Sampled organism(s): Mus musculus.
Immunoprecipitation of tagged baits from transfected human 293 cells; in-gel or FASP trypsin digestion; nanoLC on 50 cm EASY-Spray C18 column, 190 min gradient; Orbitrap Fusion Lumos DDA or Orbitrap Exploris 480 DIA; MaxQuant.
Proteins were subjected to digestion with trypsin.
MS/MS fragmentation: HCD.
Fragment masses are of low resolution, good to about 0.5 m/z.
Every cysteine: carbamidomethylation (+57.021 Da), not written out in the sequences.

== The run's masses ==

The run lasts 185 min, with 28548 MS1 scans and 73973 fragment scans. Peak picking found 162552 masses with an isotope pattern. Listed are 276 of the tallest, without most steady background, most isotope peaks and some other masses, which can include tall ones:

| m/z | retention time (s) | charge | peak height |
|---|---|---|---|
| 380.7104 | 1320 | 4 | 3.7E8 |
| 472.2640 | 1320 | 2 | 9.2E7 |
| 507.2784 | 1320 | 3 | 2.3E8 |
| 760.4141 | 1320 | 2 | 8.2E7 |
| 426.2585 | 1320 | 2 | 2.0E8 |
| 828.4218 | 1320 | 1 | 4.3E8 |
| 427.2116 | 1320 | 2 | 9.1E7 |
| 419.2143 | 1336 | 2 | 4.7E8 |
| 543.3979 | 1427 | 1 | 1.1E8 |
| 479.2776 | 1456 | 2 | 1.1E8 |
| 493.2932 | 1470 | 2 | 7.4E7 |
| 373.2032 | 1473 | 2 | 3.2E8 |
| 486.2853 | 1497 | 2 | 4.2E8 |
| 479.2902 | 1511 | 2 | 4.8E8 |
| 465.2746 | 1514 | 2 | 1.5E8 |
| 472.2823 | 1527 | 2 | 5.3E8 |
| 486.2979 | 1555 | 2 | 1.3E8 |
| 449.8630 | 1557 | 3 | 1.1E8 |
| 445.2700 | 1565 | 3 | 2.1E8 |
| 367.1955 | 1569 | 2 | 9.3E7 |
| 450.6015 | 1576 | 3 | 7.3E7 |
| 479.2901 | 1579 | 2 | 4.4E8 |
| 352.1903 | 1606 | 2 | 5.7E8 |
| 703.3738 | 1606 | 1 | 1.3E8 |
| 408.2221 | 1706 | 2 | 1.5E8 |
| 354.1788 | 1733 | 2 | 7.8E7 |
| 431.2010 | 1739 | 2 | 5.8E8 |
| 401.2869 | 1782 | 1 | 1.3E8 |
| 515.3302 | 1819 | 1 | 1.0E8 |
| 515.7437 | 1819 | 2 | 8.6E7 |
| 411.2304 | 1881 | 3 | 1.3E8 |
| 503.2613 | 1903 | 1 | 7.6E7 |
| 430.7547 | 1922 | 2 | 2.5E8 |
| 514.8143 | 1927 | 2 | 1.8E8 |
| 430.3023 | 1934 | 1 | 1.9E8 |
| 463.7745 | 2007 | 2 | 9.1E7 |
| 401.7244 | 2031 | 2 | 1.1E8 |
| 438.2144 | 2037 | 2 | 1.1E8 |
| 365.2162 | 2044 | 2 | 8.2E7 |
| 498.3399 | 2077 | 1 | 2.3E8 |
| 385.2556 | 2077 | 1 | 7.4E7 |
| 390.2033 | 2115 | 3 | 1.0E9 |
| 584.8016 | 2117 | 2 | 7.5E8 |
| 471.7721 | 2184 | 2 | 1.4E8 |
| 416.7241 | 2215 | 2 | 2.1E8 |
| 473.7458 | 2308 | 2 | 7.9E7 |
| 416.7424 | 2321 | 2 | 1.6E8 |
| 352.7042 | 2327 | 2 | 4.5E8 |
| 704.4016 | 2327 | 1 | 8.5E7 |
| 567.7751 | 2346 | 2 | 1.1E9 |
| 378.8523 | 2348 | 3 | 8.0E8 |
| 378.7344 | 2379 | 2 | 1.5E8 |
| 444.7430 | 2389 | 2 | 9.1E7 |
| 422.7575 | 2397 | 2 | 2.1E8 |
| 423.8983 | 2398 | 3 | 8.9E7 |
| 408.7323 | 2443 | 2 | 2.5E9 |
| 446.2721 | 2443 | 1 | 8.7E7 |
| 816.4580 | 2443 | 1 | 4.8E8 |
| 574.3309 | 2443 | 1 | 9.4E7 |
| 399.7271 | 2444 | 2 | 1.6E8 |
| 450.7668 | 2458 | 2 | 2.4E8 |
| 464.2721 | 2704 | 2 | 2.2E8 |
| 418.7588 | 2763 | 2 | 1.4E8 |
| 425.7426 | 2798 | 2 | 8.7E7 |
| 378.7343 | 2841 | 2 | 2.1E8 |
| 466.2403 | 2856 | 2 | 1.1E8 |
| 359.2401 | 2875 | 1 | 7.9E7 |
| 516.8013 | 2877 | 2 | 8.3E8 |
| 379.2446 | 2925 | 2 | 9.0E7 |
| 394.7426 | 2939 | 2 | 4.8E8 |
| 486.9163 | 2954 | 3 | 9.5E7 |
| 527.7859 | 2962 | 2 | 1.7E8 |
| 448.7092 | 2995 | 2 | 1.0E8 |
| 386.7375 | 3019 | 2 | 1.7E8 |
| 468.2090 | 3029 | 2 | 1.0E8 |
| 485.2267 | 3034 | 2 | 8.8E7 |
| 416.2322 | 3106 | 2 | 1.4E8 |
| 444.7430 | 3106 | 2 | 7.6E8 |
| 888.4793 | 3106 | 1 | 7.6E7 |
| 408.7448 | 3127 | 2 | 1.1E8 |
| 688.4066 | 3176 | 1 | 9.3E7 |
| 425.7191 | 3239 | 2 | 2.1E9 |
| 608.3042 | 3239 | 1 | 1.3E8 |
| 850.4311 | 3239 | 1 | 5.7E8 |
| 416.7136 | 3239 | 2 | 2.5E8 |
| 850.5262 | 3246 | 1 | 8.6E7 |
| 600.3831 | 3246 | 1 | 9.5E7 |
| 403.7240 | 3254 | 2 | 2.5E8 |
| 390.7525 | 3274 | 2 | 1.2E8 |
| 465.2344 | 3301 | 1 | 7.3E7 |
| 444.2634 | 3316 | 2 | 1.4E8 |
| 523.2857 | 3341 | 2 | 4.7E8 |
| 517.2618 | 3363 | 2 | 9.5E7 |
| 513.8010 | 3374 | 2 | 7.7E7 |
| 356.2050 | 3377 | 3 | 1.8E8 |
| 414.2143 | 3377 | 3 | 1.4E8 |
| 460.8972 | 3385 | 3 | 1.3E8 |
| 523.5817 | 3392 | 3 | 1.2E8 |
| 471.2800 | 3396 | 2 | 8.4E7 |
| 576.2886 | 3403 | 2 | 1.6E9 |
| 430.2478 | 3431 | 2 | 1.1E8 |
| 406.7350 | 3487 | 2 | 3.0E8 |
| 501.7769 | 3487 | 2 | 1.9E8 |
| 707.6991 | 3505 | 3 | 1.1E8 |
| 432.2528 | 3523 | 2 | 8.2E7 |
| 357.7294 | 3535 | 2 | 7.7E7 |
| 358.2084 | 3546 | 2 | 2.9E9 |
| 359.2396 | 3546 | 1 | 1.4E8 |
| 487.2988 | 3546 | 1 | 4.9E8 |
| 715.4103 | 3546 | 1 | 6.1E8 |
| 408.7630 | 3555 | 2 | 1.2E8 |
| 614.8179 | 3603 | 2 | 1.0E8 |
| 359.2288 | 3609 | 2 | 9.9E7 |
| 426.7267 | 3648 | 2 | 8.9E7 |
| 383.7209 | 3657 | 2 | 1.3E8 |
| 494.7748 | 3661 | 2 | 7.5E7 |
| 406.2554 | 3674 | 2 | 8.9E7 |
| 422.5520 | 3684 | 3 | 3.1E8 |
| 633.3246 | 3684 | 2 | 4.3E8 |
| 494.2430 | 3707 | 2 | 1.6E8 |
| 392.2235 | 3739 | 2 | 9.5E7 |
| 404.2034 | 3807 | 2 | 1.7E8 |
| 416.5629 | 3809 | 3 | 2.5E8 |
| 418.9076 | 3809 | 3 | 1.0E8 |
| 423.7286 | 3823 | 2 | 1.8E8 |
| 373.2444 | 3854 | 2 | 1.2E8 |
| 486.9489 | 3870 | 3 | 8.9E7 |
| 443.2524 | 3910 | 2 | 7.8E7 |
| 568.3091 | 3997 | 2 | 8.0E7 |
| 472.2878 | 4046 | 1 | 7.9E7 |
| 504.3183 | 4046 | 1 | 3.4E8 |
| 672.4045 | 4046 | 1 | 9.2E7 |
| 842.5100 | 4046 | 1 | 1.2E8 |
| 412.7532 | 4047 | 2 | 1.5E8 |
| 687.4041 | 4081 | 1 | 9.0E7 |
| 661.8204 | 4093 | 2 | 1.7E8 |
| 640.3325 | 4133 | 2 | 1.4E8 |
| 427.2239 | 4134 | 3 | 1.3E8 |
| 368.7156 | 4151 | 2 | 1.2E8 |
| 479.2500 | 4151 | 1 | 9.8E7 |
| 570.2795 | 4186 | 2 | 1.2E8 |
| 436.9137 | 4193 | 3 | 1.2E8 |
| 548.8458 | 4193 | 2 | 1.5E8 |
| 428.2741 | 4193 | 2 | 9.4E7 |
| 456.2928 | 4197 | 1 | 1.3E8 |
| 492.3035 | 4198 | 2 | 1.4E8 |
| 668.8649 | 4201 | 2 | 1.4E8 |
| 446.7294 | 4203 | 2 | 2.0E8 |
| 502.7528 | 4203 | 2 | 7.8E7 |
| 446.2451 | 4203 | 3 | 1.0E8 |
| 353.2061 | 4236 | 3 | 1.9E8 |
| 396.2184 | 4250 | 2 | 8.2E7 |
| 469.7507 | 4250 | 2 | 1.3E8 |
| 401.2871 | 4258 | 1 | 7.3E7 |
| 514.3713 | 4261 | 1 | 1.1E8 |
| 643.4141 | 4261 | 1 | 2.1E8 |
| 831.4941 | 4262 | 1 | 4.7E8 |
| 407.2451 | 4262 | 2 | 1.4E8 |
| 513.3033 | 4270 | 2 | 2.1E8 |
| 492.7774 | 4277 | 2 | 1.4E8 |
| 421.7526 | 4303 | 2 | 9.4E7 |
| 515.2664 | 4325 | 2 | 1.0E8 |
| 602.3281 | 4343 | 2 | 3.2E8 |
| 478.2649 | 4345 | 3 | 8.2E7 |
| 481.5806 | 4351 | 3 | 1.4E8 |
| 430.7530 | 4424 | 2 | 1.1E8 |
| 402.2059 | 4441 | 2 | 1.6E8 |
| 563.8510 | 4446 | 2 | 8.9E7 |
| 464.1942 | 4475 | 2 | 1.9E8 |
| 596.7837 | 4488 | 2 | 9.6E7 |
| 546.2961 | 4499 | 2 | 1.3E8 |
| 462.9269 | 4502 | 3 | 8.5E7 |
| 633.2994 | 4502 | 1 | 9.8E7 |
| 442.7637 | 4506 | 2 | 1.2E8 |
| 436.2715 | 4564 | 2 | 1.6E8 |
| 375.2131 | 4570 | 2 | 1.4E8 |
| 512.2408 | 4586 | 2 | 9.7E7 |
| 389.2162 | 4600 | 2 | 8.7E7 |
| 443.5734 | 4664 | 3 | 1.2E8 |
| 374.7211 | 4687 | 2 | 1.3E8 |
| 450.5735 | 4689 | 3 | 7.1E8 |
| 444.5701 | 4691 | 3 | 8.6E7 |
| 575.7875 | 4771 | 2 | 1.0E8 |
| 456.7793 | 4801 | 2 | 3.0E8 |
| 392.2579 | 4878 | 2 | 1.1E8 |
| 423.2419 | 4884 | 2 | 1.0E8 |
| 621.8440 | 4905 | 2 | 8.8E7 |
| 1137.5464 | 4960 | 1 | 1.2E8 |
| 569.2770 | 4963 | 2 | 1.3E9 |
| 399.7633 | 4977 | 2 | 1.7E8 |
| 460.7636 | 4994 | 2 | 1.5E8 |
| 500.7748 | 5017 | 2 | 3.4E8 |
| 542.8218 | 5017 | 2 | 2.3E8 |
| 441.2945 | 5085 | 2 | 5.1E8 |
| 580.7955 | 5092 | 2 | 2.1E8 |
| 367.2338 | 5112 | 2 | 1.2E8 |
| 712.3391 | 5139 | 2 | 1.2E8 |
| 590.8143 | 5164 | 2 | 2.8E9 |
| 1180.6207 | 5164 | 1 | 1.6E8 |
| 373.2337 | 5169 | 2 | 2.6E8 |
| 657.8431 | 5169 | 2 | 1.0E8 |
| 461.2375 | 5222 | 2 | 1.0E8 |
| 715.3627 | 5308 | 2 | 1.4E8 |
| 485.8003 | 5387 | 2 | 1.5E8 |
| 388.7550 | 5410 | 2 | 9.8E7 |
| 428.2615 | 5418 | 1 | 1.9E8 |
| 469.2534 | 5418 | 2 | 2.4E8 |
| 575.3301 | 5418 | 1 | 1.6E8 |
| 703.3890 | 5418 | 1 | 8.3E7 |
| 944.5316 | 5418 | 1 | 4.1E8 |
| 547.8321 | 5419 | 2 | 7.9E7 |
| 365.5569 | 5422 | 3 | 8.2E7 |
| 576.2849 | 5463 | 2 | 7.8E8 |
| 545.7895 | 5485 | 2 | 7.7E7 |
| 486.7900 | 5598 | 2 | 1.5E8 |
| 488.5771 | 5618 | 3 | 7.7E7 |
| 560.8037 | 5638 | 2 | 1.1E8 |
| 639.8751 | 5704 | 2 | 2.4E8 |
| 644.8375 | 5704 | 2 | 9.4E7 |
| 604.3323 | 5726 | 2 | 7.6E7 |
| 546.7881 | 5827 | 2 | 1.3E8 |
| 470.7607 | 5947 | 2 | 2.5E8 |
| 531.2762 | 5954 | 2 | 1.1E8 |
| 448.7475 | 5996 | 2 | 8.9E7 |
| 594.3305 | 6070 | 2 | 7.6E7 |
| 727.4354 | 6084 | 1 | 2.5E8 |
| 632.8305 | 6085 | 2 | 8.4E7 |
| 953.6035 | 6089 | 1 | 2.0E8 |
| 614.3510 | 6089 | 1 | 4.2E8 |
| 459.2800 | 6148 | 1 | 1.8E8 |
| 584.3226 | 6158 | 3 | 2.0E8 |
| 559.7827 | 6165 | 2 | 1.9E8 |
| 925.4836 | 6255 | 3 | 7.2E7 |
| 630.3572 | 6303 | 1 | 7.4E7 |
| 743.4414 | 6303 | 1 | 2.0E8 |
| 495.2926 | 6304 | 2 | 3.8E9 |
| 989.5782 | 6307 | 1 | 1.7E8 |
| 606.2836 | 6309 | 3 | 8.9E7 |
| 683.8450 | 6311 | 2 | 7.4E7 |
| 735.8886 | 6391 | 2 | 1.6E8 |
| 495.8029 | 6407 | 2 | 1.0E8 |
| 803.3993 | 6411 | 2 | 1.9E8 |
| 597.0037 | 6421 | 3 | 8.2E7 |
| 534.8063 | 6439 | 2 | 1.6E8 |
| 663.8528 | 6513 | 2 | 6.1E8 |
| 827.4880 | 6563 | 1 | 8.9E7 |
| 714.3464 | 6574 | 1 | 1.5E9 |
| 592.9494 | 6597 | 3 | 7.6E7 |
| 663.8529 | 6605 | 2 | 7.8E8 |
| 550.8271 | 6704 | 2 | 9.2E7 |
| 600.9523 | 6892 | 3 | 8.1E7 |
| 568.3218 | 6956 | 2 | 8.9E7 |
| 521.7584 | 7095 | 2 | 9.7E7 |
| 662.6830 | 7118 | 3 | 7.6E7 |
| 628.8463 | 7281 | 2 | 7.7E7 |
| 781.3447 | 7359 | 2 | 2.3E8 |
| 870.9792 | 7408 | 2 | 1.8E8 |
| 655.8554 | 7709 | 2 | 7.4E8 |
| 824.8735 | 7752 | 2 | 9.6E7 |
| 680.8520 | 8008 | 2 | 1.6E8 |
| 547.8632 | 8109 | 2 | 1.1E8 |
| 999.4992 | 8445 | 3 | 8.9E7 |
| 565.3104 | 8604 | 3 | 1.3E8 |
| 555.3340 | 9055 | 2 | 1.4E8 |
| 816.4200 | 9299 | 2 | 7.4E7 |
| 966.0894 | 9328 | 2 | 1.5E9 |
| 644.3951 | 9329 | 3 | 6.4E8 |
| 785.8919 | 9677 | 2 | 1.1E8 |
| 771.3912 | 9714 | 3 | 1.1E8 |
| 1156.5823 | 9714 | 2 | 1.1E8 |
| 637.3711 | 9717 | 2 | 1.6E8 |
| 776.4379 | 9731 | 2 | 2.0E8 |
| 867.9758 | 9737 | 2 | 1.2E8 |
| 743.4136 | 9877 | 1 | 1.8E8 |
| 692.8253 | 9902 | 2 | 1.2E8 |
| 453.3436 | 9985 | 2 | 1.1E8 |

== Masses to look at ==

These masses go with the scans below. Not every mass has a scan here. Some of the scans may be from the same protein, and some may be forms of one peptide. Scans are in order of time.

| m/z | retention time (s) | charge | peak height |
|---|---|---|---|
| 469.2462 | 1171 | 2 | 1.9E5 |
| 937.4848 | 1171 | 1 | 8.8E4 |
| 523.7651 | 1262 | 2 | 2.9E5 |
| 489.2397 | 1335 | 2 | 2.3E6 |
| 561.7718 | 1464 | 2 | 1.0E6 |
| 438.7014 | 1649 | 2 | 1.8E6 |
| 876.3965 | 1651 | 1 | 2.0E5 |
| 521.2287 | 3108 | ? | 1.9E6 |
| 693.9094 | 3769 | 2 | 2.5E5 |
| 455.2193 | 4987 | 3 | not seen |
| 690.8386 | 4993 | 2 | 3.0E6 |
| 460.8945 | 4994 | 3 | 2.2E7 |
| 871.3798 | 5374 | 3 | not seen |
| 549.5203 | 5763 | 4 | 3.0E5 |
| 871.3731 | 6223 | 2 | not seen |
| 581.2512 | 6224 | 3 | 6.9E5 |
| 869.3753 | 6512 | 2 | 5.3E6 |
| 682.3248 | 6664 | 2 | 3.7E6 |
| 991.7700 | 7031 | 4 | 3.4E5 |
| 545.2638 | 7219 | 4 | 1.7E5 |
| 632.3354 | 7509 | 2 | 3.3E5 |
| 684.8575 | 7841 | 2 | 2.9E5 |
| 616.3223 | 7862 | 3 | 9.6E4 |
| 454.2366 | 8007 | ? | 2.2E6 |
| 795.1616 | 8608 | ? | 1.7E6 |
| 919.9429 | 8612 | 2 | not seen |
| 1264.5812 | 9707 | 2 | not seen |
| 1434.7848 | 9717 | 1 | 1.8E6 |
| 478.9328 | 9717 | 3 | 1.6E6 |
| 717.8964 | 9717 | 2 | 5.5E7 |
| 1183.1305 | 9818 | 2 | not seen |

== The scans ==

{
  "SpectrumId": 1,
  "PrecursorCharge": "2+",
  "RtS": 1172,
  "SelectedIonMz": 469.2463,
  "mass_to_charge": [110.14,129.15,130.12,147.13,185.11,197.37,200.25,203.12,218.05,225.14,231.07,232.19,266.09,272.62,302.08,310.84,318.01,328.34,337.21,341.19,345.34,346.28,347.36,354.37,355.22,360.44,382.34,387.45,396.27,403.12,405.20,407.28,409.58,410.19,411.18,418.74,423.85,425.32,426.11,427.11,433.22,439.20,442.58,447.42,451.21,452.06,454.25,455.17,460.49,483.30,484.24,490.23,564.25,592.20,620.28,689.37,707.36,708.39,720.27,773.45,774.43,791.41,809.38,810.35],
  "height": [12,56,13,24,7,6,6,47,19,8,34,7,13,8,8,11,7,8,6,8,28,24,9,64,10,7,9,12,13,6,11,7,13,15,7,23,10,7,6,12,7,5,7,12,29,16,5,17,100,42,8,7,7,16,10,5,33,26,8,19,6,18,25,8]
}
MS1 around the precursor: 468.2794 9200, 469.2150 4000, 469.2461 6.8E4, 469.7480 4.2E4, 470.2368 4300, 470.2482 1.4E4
Sequence: TESHHKAK
Confidence: 0.99
From: Histone H2A type 2-A (Hist2h2aa1, Q6GSS7) (or a close relative)
Explained peaks:
parent-H2O++ 460.49
y6++ 354.37
y1-H2O 129.15
a2 203.12
y4 483.30
b2 231.07
y6 707.36
y1 147.13
y7++ 418.74
y2 218.05
b7-H2O 773.45
b7 791.41
b4 455.17
b5 592.20
imm(H) 110.14
y5++ 310.84
y5 620.28
b6 720.27
y4 iso1 484.24
b3 318.01
a5 564.25
y6-H2O 689.37

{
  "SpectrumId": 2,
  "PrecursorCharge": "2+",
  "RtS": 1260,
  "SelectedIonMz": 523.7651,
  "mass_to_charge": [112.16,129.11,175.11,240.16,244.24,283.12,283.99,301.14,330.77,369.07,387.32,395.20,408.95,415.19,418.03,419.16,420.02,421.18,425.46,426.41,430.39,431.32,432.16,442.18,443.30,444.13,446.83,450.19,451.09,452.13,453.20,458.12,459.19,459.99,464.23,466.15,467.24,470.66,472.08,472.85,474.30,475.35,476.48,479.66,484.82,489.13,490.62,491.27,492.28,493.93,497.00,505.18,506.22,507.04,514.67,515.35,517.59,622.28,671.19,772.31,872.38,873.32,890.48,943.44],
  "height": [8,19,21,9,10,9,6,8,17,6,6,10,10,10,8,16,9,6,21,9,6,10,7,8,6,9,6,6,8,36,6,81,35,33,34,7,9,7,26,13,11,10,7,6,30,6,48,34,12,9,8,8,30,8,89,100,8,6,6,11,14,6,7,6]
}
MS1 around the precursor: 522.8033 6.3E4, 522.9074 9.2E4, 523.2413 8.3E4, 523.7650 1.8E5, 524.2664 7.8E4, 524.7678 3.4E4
Sequence: EKEAERER
Confidence: 0.99
Explained peaks:
parent-H2O++ 514.67
b4 458.12
y1 175.11
y5++ 330.77
b7 872.38
y6-NH3 772.31
y6++ 395.20
b2-H2O 240.16
y3-H2O 442.18
b3 387.32
b3-H2O 369.07
b7 iso1 873.32

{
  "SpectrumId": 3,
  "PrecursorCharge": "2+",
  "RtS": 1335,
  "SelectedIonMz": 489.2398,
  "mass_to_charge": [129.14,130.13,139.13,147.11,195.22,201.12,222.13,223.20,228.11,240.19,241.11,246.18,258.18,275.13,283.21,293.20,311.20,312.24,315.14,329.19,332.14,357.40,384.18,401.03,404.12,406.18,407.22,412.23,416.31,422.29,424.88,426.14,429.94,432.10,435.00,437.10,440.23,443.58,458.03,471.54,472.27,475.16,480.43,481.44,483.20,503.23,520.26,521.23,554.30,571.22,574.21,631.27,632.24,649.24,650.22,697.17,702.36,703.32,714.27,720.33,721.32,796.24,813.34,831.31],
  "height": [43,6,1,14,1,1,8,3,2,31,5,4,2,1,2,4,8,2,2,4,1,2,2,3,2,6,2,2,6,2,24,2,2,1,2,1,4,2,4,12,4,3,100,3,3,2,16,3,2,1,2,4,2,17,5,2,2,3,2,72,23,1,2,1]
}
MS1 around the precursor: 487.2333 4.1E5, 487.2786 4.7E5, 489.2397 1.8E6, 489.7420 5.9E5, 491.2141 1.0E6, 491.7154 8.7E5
Sequence: EKAENCVK
Confidence: 0.99
Explained peaks:
parent-H2O++ 480.43
y6 720.33
y1-H2O 129.14
b2-H2O 240.19
y7++ 424.88
y6 iso1 721.32
y5 649.24
y4 520.26
y1 147.11
b3-H2O 311.20
y3 406.18
y5 iso1 650.22
b3 329.19
y2 246.18
b4-H2O 440.23
y5-H2O 631.27
y4 iso1 521.23
y6-NH3 703.32
b7-H2O 813.34
b2 258.18
y4-NH3 503.23
y2-H2O 228.11
y6-H2O 702.36
y3 iso1 407.22

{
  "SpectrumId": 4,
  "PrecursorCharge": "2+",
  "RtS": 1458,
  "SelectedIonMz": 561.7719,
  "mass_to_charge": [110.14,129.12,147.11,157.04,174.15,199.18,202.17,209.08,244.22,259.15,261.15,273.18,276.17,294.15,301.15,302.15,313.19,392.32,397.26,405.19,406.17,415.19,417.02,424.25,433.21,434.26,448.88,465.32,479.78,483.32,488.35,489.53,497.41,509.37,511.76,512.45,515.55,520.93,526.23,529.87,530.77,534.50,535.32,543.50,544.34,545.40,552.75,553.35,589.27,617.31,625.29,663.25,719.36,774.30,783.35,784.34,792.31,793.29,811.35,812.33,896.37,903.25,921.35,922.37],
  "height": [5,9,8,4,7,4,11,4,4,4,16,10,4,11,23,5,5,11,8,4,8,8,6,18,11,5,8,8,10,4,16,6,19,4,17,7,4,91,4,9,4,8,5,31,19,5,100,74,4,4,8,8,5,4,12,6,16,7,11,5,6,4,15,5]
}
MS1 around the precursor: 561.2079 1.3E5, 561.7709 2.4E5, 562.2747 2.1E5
Sequence: EPLGTHGHM(+15.99)K
Confidence: 0.99
Explained peaks:
parent-H2O++ 552.75
y9++ 497.41
y4 488.35
y7 783.35
y2 294.15
y7++ 392.32
b8-H2O 811.35
y1-H2O 129.12
y5 625.29
y1 147.11
b4 397.26
b8++ 415.19
y8++ 448.88
y8 896.37
y7 iso1 784.34
y4 iso1 489.53
b8-H2O iso1 812.33
y5++ 313.19
imm(H) 110.14
b2-H2O 209.08
a2 199.18
b6-H2O 617.31
y2-H2O 276.17

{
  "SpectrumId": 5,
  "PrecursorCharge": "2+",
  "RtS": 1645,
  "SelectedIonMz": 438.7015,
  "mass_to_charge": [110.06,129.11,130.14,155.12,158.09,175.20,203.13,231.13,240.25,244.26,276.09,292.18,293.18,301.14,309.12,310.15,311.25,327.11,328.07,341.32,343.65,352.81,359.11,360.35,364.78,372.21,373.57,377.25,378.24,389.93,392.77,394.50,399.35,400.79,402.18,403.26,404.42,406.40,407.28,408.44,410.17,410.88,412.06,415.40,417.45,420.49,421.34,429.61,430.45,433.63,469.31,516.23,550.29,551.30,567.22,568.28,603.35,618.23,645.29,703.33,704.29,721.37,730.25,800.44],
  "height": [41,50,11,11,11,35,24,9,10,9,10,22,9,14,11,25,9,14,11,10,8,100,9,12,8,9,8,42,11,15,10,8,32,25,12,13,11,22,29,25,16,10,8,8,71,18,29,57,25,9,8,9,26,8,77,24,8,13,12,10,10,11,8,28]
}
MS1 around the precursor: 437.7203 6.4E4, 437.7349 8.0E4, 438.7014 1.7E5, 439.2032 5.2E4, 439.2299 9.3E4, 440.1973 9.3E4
Sequence: GDHW(+3.99)TTR
Confidence: 0.90
Explained peaks:
y5++ 352.81
y4 567.22
parent-H2O++ 429.61
y3 377.25
imm(H) 110.06
y1 175.20
b3 310.15
y4 iso1 568.28
b3-H2O 292.18
y1-NH3 158.09
y3 iso1 378.24
b2-H2O 155.12
y5 704.29
y2 276.09
y5-H2O++ 343.65

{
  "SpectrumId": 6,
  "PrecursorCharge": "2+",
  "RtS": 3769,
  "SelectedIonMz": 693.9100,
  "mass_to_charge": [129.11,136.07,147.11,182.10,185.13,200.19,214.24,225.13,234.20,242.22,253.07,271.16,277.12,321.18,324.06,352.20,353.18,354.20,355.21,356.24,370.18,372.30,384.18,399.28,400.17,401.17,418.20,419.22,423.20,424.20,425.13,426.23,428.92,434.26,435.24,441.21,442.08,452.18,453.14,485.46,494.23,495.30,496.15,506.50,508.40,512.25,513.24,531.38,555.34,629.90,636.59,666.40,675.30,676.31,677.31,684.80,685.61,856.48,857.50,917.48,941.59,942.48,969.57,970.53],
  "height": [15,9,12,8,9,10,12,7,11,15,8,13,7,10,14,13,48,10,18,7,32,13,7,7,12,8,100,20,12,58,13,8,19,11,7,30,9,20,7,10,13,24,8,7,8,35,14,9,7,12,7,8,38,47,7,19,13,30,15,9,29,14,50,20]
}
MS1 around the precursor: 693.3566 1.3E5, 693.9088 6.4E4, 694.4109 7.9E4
Sequence: PTRPPPPLIPSSK
Confidence: 0.99
Explained peaks:
y4 418.20
a4 424.20
b9 969.57
b8 856.48
a9 941.59
b4 452.18
y4 iso1 419.22
b9 iso1 970.53
b8++ 428.92
parent-H2O++ 684.80
b3 355.21
y1-H2O 129.11
b8 iso1 857.50
b7++ 372.30
y4-H2O 400.17
y1 147.11
y2 234.20
b4-H2O 434.26
b9++ 485.46
y3 321.18
y9-H2O 917.48
y5 531.38
b4 iso1 453.14

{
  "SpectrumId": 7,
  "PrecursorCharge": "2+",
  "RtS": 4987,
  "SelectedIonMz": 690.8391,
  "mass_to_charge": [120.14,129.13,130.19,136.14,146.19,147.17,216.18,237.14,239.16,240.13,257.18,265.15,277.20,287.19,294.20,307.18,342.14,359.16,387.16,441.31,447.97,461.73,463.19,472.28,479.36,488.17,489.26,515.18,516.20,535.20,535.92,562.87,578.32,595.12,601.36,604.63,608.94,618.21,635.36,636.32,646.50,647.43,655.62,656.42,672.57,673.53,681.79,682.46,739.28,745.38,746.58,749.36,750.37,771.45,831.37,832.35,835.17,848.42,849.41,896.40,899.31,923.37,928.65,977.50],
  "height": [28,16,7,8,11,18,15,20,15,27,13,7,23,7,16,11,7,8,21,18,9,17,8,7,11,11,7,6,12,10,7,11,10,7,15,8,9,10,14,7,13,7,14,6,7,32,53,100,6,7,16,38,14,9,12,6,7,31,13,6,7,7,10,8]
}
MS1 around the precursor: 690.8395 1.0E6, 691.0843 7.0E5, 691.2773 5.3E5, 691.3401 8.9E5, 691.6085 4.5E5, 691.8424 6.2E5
Sequence: QQFEVNGHFFK
Confidence: 0.99
Explained peaks:
parent-H2O++ 681.79
y6 749.36
y7 848.42
imm(F) 120.14
b2-NH3 240.13
y2-NH3 277.20
b3-NH3 387.16
y3 441.31
y1 147.17
y2 294.20
y1-H2O 129.13
b2-H2O 239.16
y5 635.36
y6 iso1 750.37
b2 257.18
y7 iso1 849.41
b4-NH3 516.20
y9++ 562.87
y4 578.32
y8 977.50
y5 iso1 636.32
b8-NH3 923.37
b4-H2O 515.18

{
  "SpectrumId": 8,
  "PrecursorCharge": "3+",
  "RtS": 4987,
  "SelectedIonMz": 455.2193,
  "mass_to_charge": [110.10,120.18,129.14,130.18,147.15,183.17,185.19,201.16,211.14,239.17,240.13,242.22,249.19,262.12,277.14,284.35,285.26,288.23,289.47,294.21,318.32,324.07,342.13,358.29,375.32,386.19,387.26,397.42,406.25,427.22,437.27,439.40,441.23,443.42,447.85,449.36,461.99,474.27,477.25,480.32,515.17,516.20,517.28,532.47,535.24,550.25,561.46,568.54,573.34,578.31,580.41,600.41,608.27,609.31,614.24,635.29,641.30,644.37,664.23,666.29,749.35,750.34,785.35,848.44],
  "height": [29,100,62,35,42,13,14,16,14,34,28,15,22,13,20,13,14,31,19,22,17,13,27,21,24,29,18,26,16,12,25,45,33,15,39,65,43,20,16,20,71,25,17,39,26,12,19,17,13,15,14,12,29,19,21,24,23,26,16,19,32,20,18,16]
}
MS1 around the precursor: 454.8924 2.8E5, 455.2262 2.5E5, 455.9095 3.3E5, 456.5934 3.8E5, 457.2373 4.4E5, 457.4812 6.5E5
Relative to scan 7, the neutral mass is about 17.03 Da lighter. The peaks in common include scan 7's y1, y2, y3, y4, y5, y6 and y7.
Sequence: (-17.03)-QQFEVNGHFFK
Confidence: 0.99
Explained peaks:
imm(F) 120.18
parent-H2O+++ 449.36
y1-H2O 129.14
b8++ 461.99
y1 147.15
y3 441.23
y6 749.35
imm(H) 110.10
y6++ 375.32
y5 635.29
y2 294.21
y2-NH3 277.14
y6 iso1 750.34
y5++ 318.32
y7 848.44
y4 578.31
b10-H2O++ 600.41

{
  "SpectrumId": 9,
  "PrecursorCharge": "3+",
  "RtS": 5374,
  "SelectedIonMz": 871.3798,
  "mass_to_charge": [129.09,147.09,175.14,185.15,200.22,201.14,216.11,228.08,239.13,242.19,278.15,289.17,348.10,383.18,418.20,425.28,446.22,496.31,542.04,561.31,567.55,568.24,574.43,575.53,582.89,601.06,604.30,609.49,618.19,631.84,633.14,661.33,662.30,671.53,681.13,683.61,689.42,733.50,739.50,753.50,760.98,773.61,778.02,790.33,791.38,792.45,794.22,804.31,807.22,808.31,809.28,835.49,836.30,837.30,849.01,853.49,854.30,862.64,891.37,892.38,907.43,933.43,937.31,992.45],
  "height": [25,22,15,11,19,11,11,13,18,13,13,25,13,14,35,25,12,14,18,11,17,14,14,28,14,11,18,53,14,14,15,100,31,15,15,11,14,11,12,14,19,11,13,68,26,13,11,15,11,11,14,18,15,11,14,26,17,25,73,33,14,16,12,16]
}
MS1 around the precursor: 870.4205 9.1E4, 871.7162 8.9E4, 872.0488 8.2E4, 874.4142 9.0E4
Sequence: IKNS(+79.97)PSEAQNLDENTTEGWENR
Confidence: 0.85
Close rivals: IKNSPS(+79.97)EAQNLDENTTEGWENR 0.05
Explained peaks (top candidate):
y5 661.33
y7 891.37
y6 790.33
y3 418.20
y7 iso1 892.38
y5 iso1 662.30
y14++ 853.49
y6 iso1 791.38
y2 289.17
b4-H3PO4 425.28
y4 604.30
y8 992.45
y1 175.14
b11++ 631.84
b11-H3PO4++ 582.89
b12++ 689.42
b8 907.43
b2 242.19
y7++ 446.22

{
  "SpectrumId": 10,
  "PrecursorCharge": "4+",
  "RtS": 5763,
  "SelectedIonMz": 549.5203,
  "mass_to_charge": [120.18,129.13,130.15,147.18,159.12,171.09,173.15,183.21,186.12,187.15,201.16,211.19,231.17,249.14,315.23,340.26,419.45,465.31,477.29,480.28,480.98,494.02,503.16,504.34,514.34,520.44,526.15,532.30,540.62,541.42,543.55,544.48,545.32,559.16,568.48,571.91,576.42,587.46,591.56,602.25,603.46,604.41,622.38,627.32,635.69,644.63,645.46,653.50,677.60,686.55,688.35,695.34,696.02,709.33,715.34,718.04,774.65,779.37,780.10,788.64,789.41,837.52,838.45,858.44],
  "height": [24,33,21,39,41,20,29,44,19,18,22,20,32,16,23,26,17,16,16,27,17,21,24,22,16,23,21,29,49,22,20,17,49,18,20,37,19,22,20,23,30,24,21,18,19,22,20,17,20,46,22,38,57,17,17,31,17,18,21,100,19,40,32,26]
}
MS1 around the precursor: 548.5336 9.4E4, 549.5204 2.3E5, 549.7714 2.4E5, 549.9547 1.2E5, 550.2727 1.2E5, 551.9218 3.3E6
Sequence: QFMNVWTDHEKEIFKDK
Confidence: 0.99
Explained peaks:
y12++ 788.64
parent-H2O++++ 545.32
imm(W) 159.12
y1 147.18
y11++ 695.34
y1-H2O 129.13
imm(F) 120.18
b5-H2O 602.25
y9++ 587.46
y6 779.37

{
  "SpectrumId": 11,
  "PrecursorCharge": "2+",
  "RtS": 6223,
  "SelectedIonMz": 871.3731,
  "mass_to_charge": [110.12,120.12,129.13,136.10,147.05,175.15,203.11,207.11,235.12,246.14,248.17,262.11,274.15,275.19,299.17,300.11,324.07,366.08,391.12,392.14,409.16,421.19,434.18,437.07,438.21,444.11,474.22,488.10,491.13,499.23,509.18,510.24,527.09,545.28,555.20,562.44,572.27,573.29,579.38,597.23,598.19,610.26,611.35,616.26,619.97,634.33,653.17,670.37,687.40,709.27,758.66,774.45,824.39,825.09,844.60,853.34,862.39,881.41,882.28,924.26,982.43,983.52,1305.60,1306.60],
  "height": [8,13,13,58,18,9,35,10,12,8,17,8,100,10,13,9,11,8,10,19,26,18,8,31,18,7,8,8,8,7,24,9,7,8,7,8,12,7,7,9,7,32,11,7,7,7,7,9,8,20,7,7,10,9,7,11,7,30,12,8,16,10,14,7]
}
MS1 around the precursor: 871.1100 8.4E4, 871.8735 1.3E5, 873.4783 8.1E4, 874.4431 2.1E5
Sequence: SDAYYCTGDVTAW(+3.99)TK
Confidence: 0.90
Explained peaks:
b3 274.15
imm(Y) 136.10
b2 203.11
y5 610.26
b4 437.07
y8 881.41
a4 409.16
y4 509.18
y6 709.27
y3-NH3 421.19
y3 438.21
y1 147.05
y2 248.17
y9 982.43
y11 1305.60
y1-H2O 129.13
y8 iso1 882.28
y5 iso1 611.35
y7 824.39
y9 iso1 983.52
a2 175.15
y4 iso1 510.24
a3 246.14
y4-H2O 491.13
y11++ 653.17
y11 iso1 1306.60
parent-H2O++ 862.39

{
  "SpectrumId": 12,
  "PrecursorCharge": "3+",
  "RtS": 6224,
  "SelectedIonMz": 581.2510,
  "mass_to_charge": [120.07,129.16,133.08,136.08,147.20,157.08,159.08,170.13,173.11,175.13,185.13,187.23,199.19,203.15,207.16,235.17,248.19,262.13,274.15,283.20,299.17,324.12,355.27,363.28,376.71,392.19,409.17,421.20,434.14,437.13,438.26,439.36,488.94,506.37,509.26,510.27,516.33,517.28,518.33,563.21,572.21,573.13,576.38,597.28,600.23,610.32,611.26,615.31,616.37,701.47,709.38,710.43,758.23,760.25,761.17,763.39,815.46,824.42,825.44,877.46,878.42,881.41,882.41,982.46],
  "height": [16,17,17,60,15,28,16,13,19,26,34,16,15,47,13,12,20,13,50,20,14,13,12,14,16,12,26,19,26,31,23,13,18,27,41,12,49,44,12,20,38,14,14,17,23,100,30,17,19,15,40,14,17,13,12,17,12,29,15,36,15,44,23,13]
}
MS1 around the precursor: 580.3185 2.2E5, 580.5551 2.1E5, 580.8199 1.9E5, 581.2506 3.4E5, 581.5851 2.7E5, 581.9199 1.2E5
Same neutral mass as scan 11, at another charge and at about the same time. Shared peaks include scan 11's y2, y3, y4, y5, y6, y7, y8 and y9.
Sequence: SDAYYCTGDVTAW(+3.99)TK
Confidence: 0.90
Explained peaks:
y5 610.32
imm(Y) 136.08
b3 274.15
b2 203.15
y8 881.41
y4 509.26
y6 709.38
y10++ or a5 572.21
b2-H2O 185.13
b4 437.13
y5 iso1 611.26
y7 824.42
a4 409.17
a2 175.13
b5 600.23
y3 438.26
y8 iso1 882.41
y2 248.19
y3-NH3 421.20
y1 147.20
y7 iso1 825.44
y6 iso1 710.43
b6 760.25
y9 982.46
y4 iso1 510.27
y6++ 355.27

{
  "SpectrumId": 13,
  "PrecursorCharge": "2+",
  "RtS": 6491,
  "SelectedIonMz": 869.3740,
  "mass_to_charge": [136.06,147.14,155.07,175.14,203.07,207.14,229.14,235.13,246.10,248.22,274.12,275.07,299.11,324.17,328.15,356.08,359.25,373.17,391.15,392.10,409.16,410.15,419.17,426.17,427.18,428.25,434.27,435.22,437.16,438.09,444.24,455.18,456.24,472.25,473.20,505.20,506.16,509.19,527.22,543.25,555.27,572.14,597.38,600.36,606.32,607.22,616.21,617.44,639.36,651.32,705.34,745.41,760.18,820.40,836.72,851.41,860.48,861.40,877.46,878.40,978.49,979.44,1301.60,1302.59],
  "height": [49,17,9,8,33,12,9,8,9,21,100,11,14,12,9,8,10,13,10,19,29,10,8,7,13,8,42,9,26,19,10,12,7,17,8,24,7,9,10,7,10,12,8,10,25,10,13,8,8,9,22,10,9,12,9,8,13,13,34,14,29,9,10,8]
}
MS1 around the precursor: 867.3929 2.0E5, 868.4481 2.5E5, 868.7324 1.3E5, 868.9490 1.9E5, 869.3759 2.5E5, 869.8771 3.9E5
Relative to scan 12, this peptide measures about 4.00 Da lighter. Recurring here: that scan's b2, b3, b4, b5, b6, y1 and y2. Shifted by that mass: that scan's y3 to 434.27, y4 to 505.20, y5 to 606.32, y6 to 705.34, y7 to 820.40.
Sequence: SDAYYCTGDVTAWTK
Confidence: 0.99
Explained peaks:
b3 274.12
imm(Y) 136.06
y3 434.27
y8 877.46
b2 203.07
a4 409.16
y9 978.49
b4 437.16
y5 606.32
y4 505.20
y6 705.34
y2 248.22
y1 147.14
y8 iso1 878.40
b7 861.40
parent-H2O++ 860.48
y7 820.40
a5 572.14
y5 iso1 607.22
b5 600.36
y11 1301.60
a3 246.10
y3 iso1 435.22
y11++ 651.32
y9 iso1 979.44
b6 760.18
y11 iso1 1302.59
a2 175.14
b4-H2O 419.17
y4 iso1 506.16

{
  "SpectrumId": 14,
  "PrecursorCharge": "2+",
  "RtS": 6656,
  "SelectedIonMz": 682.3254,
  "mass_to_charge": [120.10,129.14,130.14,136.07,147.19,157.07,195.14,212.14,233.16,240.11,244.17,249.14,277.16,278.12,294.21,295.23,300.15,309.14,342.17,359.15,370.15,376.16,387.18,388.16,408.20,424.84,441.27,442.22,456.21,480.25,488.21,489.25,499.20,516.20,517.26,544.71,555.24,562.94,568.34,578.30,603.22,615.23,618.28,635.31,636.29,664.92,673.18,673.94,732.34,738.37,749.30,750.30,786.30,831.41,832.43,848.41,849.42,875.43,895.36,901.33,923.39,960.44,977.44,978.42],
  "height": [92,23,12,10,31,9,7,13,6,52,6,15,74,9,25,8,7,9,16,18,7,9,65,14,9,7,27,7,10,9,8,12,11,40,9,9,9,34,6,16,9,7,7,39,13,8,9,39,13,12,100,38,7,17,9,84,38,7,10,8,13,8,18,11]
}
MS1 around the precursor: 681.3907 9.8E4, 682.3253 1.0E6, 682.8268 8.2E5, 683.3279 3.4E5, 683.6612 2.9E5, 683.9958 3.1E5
The same neutral mass as scan 8, at another charge, but 28 min later. The peaks in common include scan 8's y1, y2, y3, y4, y5, y6 and y7.
Sequence: (-17.03)-QQFEVNGHFFK
Confidence: 0.99
Explained peaks:
y6 749.30
imm(F) 120.10
y7 848.41
y2-NH3 277.16
b3 387.18
b2 240.11
b4 516.20
y5 635.31
y6 iso1 750.30
y7 iso1 849.42
y9++ 562.94
y1 147.19
y3 441.27
y2 294.21
y1-H2O 129.14
a3 359.15
y8 977.44
y7-NH3 831.41
y4 578.30
b3 iso1 388.16
a2 212.14
y6-NH3 732.34
y5 iso1 636.29
b8 923.39
y8++ 489.25
y8 iso1 978.42
b4-NH3 499.20
a8 895.36
parent-H2O++ 673.18
y7-NH3 iso1 832.43
b4 iso1 517.26
a4 488.21
y8-NH3 960.44
b7 786.30
y3 iso1 442.22
y5-NH3 618.28
y7++ 424.84
b3-NH3 370.15
b5 615.23

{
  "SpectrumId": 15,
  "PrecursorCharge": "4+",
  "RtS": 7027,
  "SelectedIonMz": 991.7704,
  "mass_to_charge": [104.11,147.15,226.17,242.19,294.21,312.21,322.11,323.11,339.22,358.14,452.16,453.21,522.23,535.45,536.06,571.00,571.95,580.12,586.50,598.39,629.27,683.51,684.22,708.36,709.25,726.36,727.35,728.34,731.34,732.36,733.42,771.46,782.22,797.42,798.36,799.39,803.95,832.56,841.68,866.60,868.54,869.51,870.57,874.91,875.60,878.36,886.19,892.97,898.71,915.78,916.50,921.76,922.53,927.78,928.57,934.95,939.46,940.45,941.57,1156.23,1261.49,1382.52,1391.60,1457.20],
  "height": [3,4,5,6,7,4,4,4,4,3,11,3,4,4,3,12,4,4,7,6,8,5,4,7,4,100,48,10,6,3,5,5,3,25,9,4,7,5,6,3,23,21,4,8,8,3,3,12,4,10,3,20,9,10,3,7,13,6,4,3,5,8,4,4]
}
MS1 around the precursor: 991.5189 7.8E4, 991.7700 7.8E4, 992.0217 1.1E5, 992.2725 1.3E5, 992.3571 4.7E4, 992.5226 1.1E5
Sequence: SPHPAIQPLQAPQPAVHVQGQEPLTASMLAAAPPQEQK with an M+1 precursor
Confidence: 0.90
Explained peaks:
y6 726.36
y6 iso1 727.35
y7 797.42
y8 868.54
b27-H2O+++ or b27-NH3+++ 921.76
y9 939.46
b11++ 571.00
b27+++ 927.78
y7 iso1 798.36
y5 629.27
b18++ 934.95
a3 294.21
y6-H2O 708.36
b7 731.34
y9 iso1 940.45
b13++ 683.51
b10++ 535.45
b3 322.11
y1 147.15
b7 iso1 732.36
b22++ 1156.23
imm(M) 104.11

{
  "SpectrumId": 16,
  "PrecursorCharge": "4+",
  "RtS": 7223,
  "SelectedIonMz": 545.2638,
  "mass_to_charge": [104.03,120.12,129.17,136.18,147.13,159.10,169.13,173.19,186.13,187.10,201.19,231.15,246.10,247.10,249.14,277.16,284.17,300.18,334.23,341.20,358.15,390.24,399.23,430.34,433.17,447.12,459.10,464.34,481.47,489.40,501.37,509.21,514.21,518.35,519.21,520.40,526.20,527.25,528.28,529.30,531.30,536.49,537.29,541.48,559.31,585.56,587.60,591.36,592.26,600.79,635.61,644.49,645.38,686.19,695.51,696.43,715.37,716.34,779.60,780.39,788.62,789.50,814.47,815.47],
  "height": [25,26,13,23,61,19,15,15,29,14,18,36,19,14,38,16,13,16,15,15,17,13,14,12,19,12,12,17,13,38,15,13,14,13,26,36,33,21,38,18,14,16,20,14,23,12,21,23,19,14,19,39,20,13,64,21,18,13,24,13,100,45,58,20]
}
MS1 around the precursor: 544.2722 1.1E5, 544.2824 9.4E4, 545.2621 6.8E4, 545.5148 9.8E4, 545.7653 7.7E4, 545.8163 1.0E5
Relative to scan 10, this peptide measures about 17.03 Da lighter. The peaks in common include scan 10's y1, y6, y9++, y11++ and y12++.
Sequence: (-17.03)-QFMNVWTDHEKEIFKDK
Confidence: 0.99
Explained peaks:
y12++ 788.62
y11++ 695.51
y1 147.13
a2 231.15
y12+++ 526.20
imm(F) 120.12
imm(M) 104.03
y6 779.60
y9++ 587.60
y4 537.29
imm(W) 159.10
y3 or b3 390.24
y1-H2O 129.17

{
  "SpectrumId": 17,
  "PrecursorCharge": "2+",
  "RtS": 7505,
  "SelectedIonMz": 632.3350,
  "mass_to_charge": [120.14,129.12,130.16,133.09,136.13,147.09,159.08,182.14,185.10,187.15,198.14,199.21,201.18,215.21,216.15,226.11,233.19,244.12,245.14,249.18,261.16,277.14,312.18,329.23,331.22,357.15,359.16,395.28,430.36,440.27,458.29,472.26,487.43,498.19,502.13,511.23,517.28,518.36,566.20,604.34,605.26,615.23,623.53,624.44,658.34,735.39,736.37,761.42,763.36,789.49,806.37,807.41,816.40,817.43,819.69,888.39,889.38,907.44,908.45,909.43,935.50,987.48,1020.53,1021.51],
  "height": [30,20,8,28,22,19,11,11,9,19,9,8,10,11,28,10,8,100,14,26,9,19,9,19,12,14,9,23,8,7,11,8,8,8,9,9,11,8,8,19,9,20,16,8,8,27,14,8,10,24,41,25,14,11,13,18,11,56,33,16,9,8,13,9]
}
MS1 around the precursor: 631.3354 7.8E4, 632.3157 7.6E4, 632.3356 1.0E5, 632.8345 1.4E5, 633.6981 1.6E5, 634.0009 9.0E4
Sequence: N(+0.98)QLTAMSSVLAK
Confidence: 0.75
Close rivals: NQ(+0.98)LTAMSSVLAK 0.25
Explained peaks (top candidate):
b2 244.12
y9 907.44
y8 806.37
y9 iso1 908.45
a2 216.15
y7 735.39
y8 iso1 807.41
y1-H2O 129.12
y6 604.34
y1 147.09
a3 329.23
parent-H2O++ 623.53
b3 357.15
b8-H2O 816.40
y7 iso1 736.37
y10 1020.53
y3 331.22
b4 458.29
y5 517.28
b2-H2O 226.11
y6 iso1 605.26
b5-H2O 511.23
y10 iso1 1021.51
y4 430.36
b4-H2O 440.27

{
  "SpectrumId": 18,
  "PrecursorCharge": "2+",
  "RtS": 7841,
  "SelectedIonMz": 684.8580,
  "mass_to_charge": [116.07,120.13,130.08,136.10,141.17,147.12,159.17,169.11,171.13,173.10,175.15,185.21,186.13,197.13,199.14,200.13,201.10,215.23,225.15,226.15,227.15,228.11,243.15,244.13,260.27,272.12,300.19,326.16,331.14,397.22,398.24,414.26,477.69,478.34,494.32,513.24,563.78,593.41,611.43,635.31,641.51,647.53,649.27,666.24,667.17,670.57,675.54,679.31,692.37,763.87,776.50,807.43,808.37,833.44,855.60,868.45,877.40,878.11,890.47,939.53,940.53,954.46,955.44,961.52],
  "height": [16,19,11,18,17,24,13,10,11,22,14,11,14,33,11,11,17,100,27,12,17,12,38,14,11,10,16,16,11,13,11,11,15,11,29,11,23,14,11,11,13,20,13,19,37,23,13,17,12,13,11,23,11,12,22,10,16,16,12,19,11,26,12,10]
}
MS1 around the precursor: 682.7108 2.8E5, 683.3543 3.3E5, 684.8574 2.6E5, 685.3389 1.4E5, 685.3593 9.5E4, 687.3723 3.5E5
Sequence: no peptide assigned

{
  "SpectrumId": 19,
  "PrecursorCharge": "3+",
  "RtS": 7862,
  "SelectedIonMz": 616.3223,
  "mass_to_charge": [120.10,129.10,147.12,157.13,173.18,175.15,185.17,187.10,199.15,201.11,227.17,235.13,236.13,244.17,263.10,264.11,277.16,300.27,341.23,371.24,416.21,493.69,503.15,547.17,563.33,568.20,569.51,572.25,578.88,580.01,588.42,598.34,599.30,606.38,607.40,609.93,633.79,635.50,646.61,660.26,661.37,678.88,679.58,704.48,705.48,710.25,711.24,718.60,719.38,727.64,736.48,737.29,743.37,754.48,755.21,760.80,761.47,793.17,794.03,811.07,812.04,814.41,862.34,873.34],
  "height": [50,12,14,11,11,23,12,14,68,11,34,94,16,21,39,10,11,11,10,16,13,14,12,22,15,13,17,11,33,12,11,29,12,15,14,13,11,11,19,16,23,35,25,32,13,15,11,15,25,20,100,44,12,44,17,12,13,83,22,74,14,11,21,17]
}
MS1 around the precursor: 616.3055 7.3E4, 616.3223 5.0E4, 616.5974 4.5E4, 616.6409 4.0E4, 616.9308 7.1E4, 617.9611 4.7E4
Sequence: LILADALCYAHTFNPK
Confidence: 0.98
Explained peaks:
b13-H2O++ 736.48
y14++ 811.07
a2 199.15
imm(F) 120.10
y13++ 754.48
b2 227.17
y15+++ 578.88
y11++ 661.37
y2 244.17
y9++ 569.51
y5 606.38
y1 147.12
y1-H2O 129.10
y6 743.37
y7 814.41

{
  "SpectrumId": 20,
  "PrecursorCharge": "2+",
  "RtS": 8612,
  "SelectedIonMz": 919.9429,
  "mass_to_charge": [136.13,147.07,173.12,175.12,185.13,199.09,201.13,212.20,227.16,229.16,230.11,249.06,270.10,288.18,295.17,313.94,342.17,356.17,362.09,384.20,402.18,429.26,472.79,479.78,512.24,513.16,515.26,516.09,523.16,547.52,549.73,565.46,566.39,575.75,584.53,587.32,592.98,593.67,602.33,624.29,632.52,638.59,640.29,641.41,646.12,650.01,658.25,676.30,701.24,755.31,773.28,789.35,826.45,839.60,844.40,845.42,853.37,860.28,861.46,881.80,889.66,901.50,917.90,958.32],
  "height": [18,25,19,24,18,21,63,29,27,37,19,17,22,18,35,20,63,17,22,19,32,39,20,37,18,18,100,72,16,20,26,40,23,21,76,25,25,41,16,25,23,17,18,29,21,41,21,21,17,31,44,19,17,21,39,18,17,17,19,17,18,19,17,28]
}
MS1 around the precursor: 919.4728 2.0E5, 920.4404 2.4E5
Sequence: ATGATQQDANASSLLDIY
Confidence: 0.99
Explained peaks:
b8 773.28
b9 844.40
y2 295.17
b5 402.18
b8-H2O 755.31
b10 958.32
b7 658.25
b5-H2O 384.20
b3 230.11
b2 173.12
b6-H2O 512.24
b7-H2O 640.29
b9 iso1 845.42
imm(Y) 136.13
b9-H2O 826.45
y4 523.16

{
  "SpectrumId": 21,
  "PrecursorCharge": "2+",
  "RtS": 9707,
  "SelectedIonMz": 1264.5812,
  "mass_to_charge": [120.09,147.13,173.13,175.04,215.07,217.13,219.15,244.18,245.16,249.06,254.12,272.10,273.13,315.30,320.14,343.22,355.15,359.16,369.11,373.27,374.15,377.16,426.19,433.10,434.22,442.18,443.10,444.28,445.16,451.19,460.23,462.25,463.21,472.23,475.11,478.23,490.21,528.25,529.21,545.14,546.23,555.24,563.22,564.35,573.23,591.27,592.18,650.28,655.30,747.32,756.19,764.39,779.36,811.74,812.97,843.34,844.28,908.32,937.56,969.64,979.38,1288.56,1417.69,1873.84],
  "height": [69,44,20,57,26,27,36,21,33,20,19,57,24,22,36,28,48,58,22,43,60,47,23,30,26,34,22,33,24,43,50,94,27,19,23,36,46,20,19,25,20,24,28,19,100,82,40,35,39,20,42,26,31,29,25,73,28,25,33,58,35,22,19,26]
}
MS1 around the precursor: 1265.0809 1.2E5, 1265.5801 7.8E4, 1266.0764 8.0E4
Sequence: FATGITPFEFENMAESTGM(+15.99)YLR
Confidence: 0.99
Explained peaks:
b6-H2O 573.23
a5 462.25
b6 591.27
y7 843.34
b4-H2O 359.16
y16++ 969.64
y1 175.04
b4 377.16
b5 490.21
y3 451.19
y6 756.19
b6 iso1 592.18
y5 655.30
b2 219.15
b3 320.14
a6 563.22
y7 iso1 844.28
b17 1873.84
y11 1288.56
y12 1417.69
b5-H2O 472.23

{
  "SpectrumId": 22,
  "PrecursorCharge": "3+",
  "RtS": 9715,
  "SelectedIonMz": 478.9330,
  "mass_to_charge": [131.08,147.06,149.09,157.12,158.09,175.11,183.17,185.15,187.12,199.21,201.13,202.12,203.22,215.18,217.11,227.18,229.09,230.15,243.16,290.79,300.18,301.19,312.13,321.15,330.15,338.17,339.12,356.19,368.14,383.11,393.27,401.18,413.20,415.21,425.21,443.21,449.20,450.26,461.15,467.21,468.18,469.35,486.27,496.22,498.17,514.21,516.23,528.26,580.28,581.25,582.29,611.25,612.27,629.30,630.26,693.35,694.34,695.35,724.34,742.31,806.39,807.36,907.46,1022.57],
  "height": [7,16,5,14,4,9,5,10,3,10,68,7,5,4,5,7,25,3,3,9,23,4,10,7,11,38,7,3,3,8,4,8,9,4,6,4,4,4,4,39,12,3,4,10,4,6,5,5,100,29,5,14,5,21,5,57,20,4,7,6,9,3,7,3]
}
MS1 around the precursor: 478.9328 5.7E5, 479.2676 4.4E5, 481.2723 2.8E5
Sequence: DLALDTLIIEYR
Confidence: 0.99
Explained peaks:
y4 580.28
a2 201.13
y5 693.35
y3 467.21
y2 338.17
y4 iso1 581.25
b2 229.09
b3 300.18
b6 629.30
y5 iso1 694.34
b6-H2O 611.25
y1-H2O 157.12
y3 iso1 468.18
b4 413.20
y1 175.11
y6 806.39
y4++ 290.79
y2-NH3 321.15
y7 907.46
b7-H2O 724.34
b7 742.31
b5 528.26
b6 iso1 630.26
b6-H2O iso1 612.27
y3-H2O 449.20
y6 iso1 807.36
y8 1022.57

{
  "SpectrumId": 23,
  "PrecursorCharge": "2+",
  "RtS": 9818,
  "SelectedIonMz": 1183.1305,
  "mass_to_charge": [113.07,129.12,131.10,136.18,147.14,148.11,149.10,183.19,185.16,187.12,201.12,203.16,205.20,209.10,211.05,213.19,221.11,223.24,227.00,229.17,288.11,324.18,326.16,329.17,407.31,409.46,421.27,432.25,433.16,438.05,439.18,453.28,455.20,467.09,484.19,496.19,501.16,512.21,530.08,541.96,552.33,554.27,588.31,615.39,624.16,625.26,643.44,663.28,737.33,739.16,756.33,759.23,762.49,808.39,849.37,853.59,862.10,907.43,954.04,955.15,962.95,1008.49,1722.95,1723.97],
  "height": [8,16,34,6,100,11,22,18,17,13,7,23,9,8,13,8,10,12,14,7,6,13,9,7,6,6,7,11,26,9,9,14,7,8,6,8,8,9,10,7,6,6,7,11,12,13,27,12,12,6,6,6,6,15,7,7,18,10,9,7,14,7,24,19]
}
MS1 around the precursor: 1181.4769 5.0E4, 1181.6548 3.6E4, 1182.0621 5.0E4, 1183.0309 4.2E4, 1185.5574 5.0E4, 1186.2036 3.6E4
Sequence: TSEDPLPLLEVYTVAIQSYVK
Confidence: 0.99
Explained peaks:
y1 147.14
b6 643.44
b4 433.16
y15 1722.95
y15++ 862.10
y1-H2O 129.12
y7 808.39
b6-H2O 625.26
y6 737.33
y5 624.16
a6 615.39
y8 907.43
b5 530.08
b5-H2O 512.21
y4 496.19
y9 1008.49
y2-NH3 229.17
imm(Y) 136.18
y3 409.46

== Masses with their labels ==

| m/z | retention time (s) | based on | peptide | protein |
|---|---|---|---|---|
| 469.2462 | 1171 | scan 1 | TESHHKAK | Hist2h2aa1 (or a close relative) |
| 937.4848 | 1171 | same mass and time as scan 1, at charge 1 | TESHHKAK | Hist2h2aa1 (or a close relative) |
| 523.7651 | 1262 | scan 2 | EKEAERER | - |
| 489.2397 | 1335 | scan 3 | EKAENCVK | - |
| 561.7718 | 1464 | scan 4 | EPLGTHGHM(+15.99)K | - |
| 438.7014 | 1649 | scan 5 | GDHW(+3.99)TTR | - |
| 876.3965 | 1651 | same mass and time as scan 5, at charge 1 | GDHW(+3.99)TTR | - |
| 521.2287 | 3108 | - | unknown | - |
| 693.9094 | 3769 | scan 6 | PTRPPPPLIPSSK | - |
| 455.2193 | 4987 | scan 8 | (-17.03)-QQFEVNGHFFK | - |
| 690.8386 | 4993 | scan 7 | QQFEVNGHFFK | - |
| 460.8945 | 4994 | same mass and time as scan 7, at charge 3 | QQFEVNGHFFK | - |
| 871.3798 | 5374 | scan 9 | IKNS(+79.97)PSEAQNLDENTTEGWENR (site uncertain) | - |
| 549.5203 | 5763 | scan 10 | QFMNVWTDHEKEIFKDK | - |
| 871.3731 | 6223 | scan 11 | SDAYYCTGDVTAW(+3.99)TK | - |
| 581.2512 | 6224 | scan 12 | SDAYYCTGDVTAW(+3.99)TK | - |
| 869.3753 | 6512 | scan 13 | SDAYYCTGDVTAWTK | - |
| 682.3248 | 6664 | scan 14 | (-17.03)-QQFEVNGHFFK | - |
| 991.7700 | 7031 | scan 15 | SPHPAIQPLQAPQPAVHVQGQEPLTASMLAAAPPQEQK with an M+1 precursor | - |
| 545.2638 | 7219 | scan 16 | (-17.03)-QFMNVWTDHEKEIFKDK | - |
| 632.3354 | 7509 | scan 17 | N(+0.98)QLTAMSSVLAK (site uncertain) | - |
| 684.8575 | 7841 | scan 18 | unknown | - |
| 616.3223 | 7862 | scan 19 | LILADALCYAHTFNPK | - |
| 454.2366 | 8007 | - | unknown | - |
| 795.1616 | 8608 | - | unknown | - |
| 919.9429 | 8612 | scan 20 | ATGATQQDANASSLLDIY | - |
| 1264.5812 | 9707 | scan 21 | FATGITPFEFENMAESTGM(+15.99)YLR | - |
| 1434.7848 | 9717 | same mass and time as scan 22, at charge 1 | DLALDTLIIEYR | - |
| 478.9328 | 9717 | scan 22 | DLALDTLIIEYR | - |
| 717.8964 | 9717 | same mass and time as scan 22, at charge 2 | DLALDTLIIEYR | - |
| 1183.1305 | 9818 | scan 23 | TSEDPLPLLEVYTVAIQSYVK | - |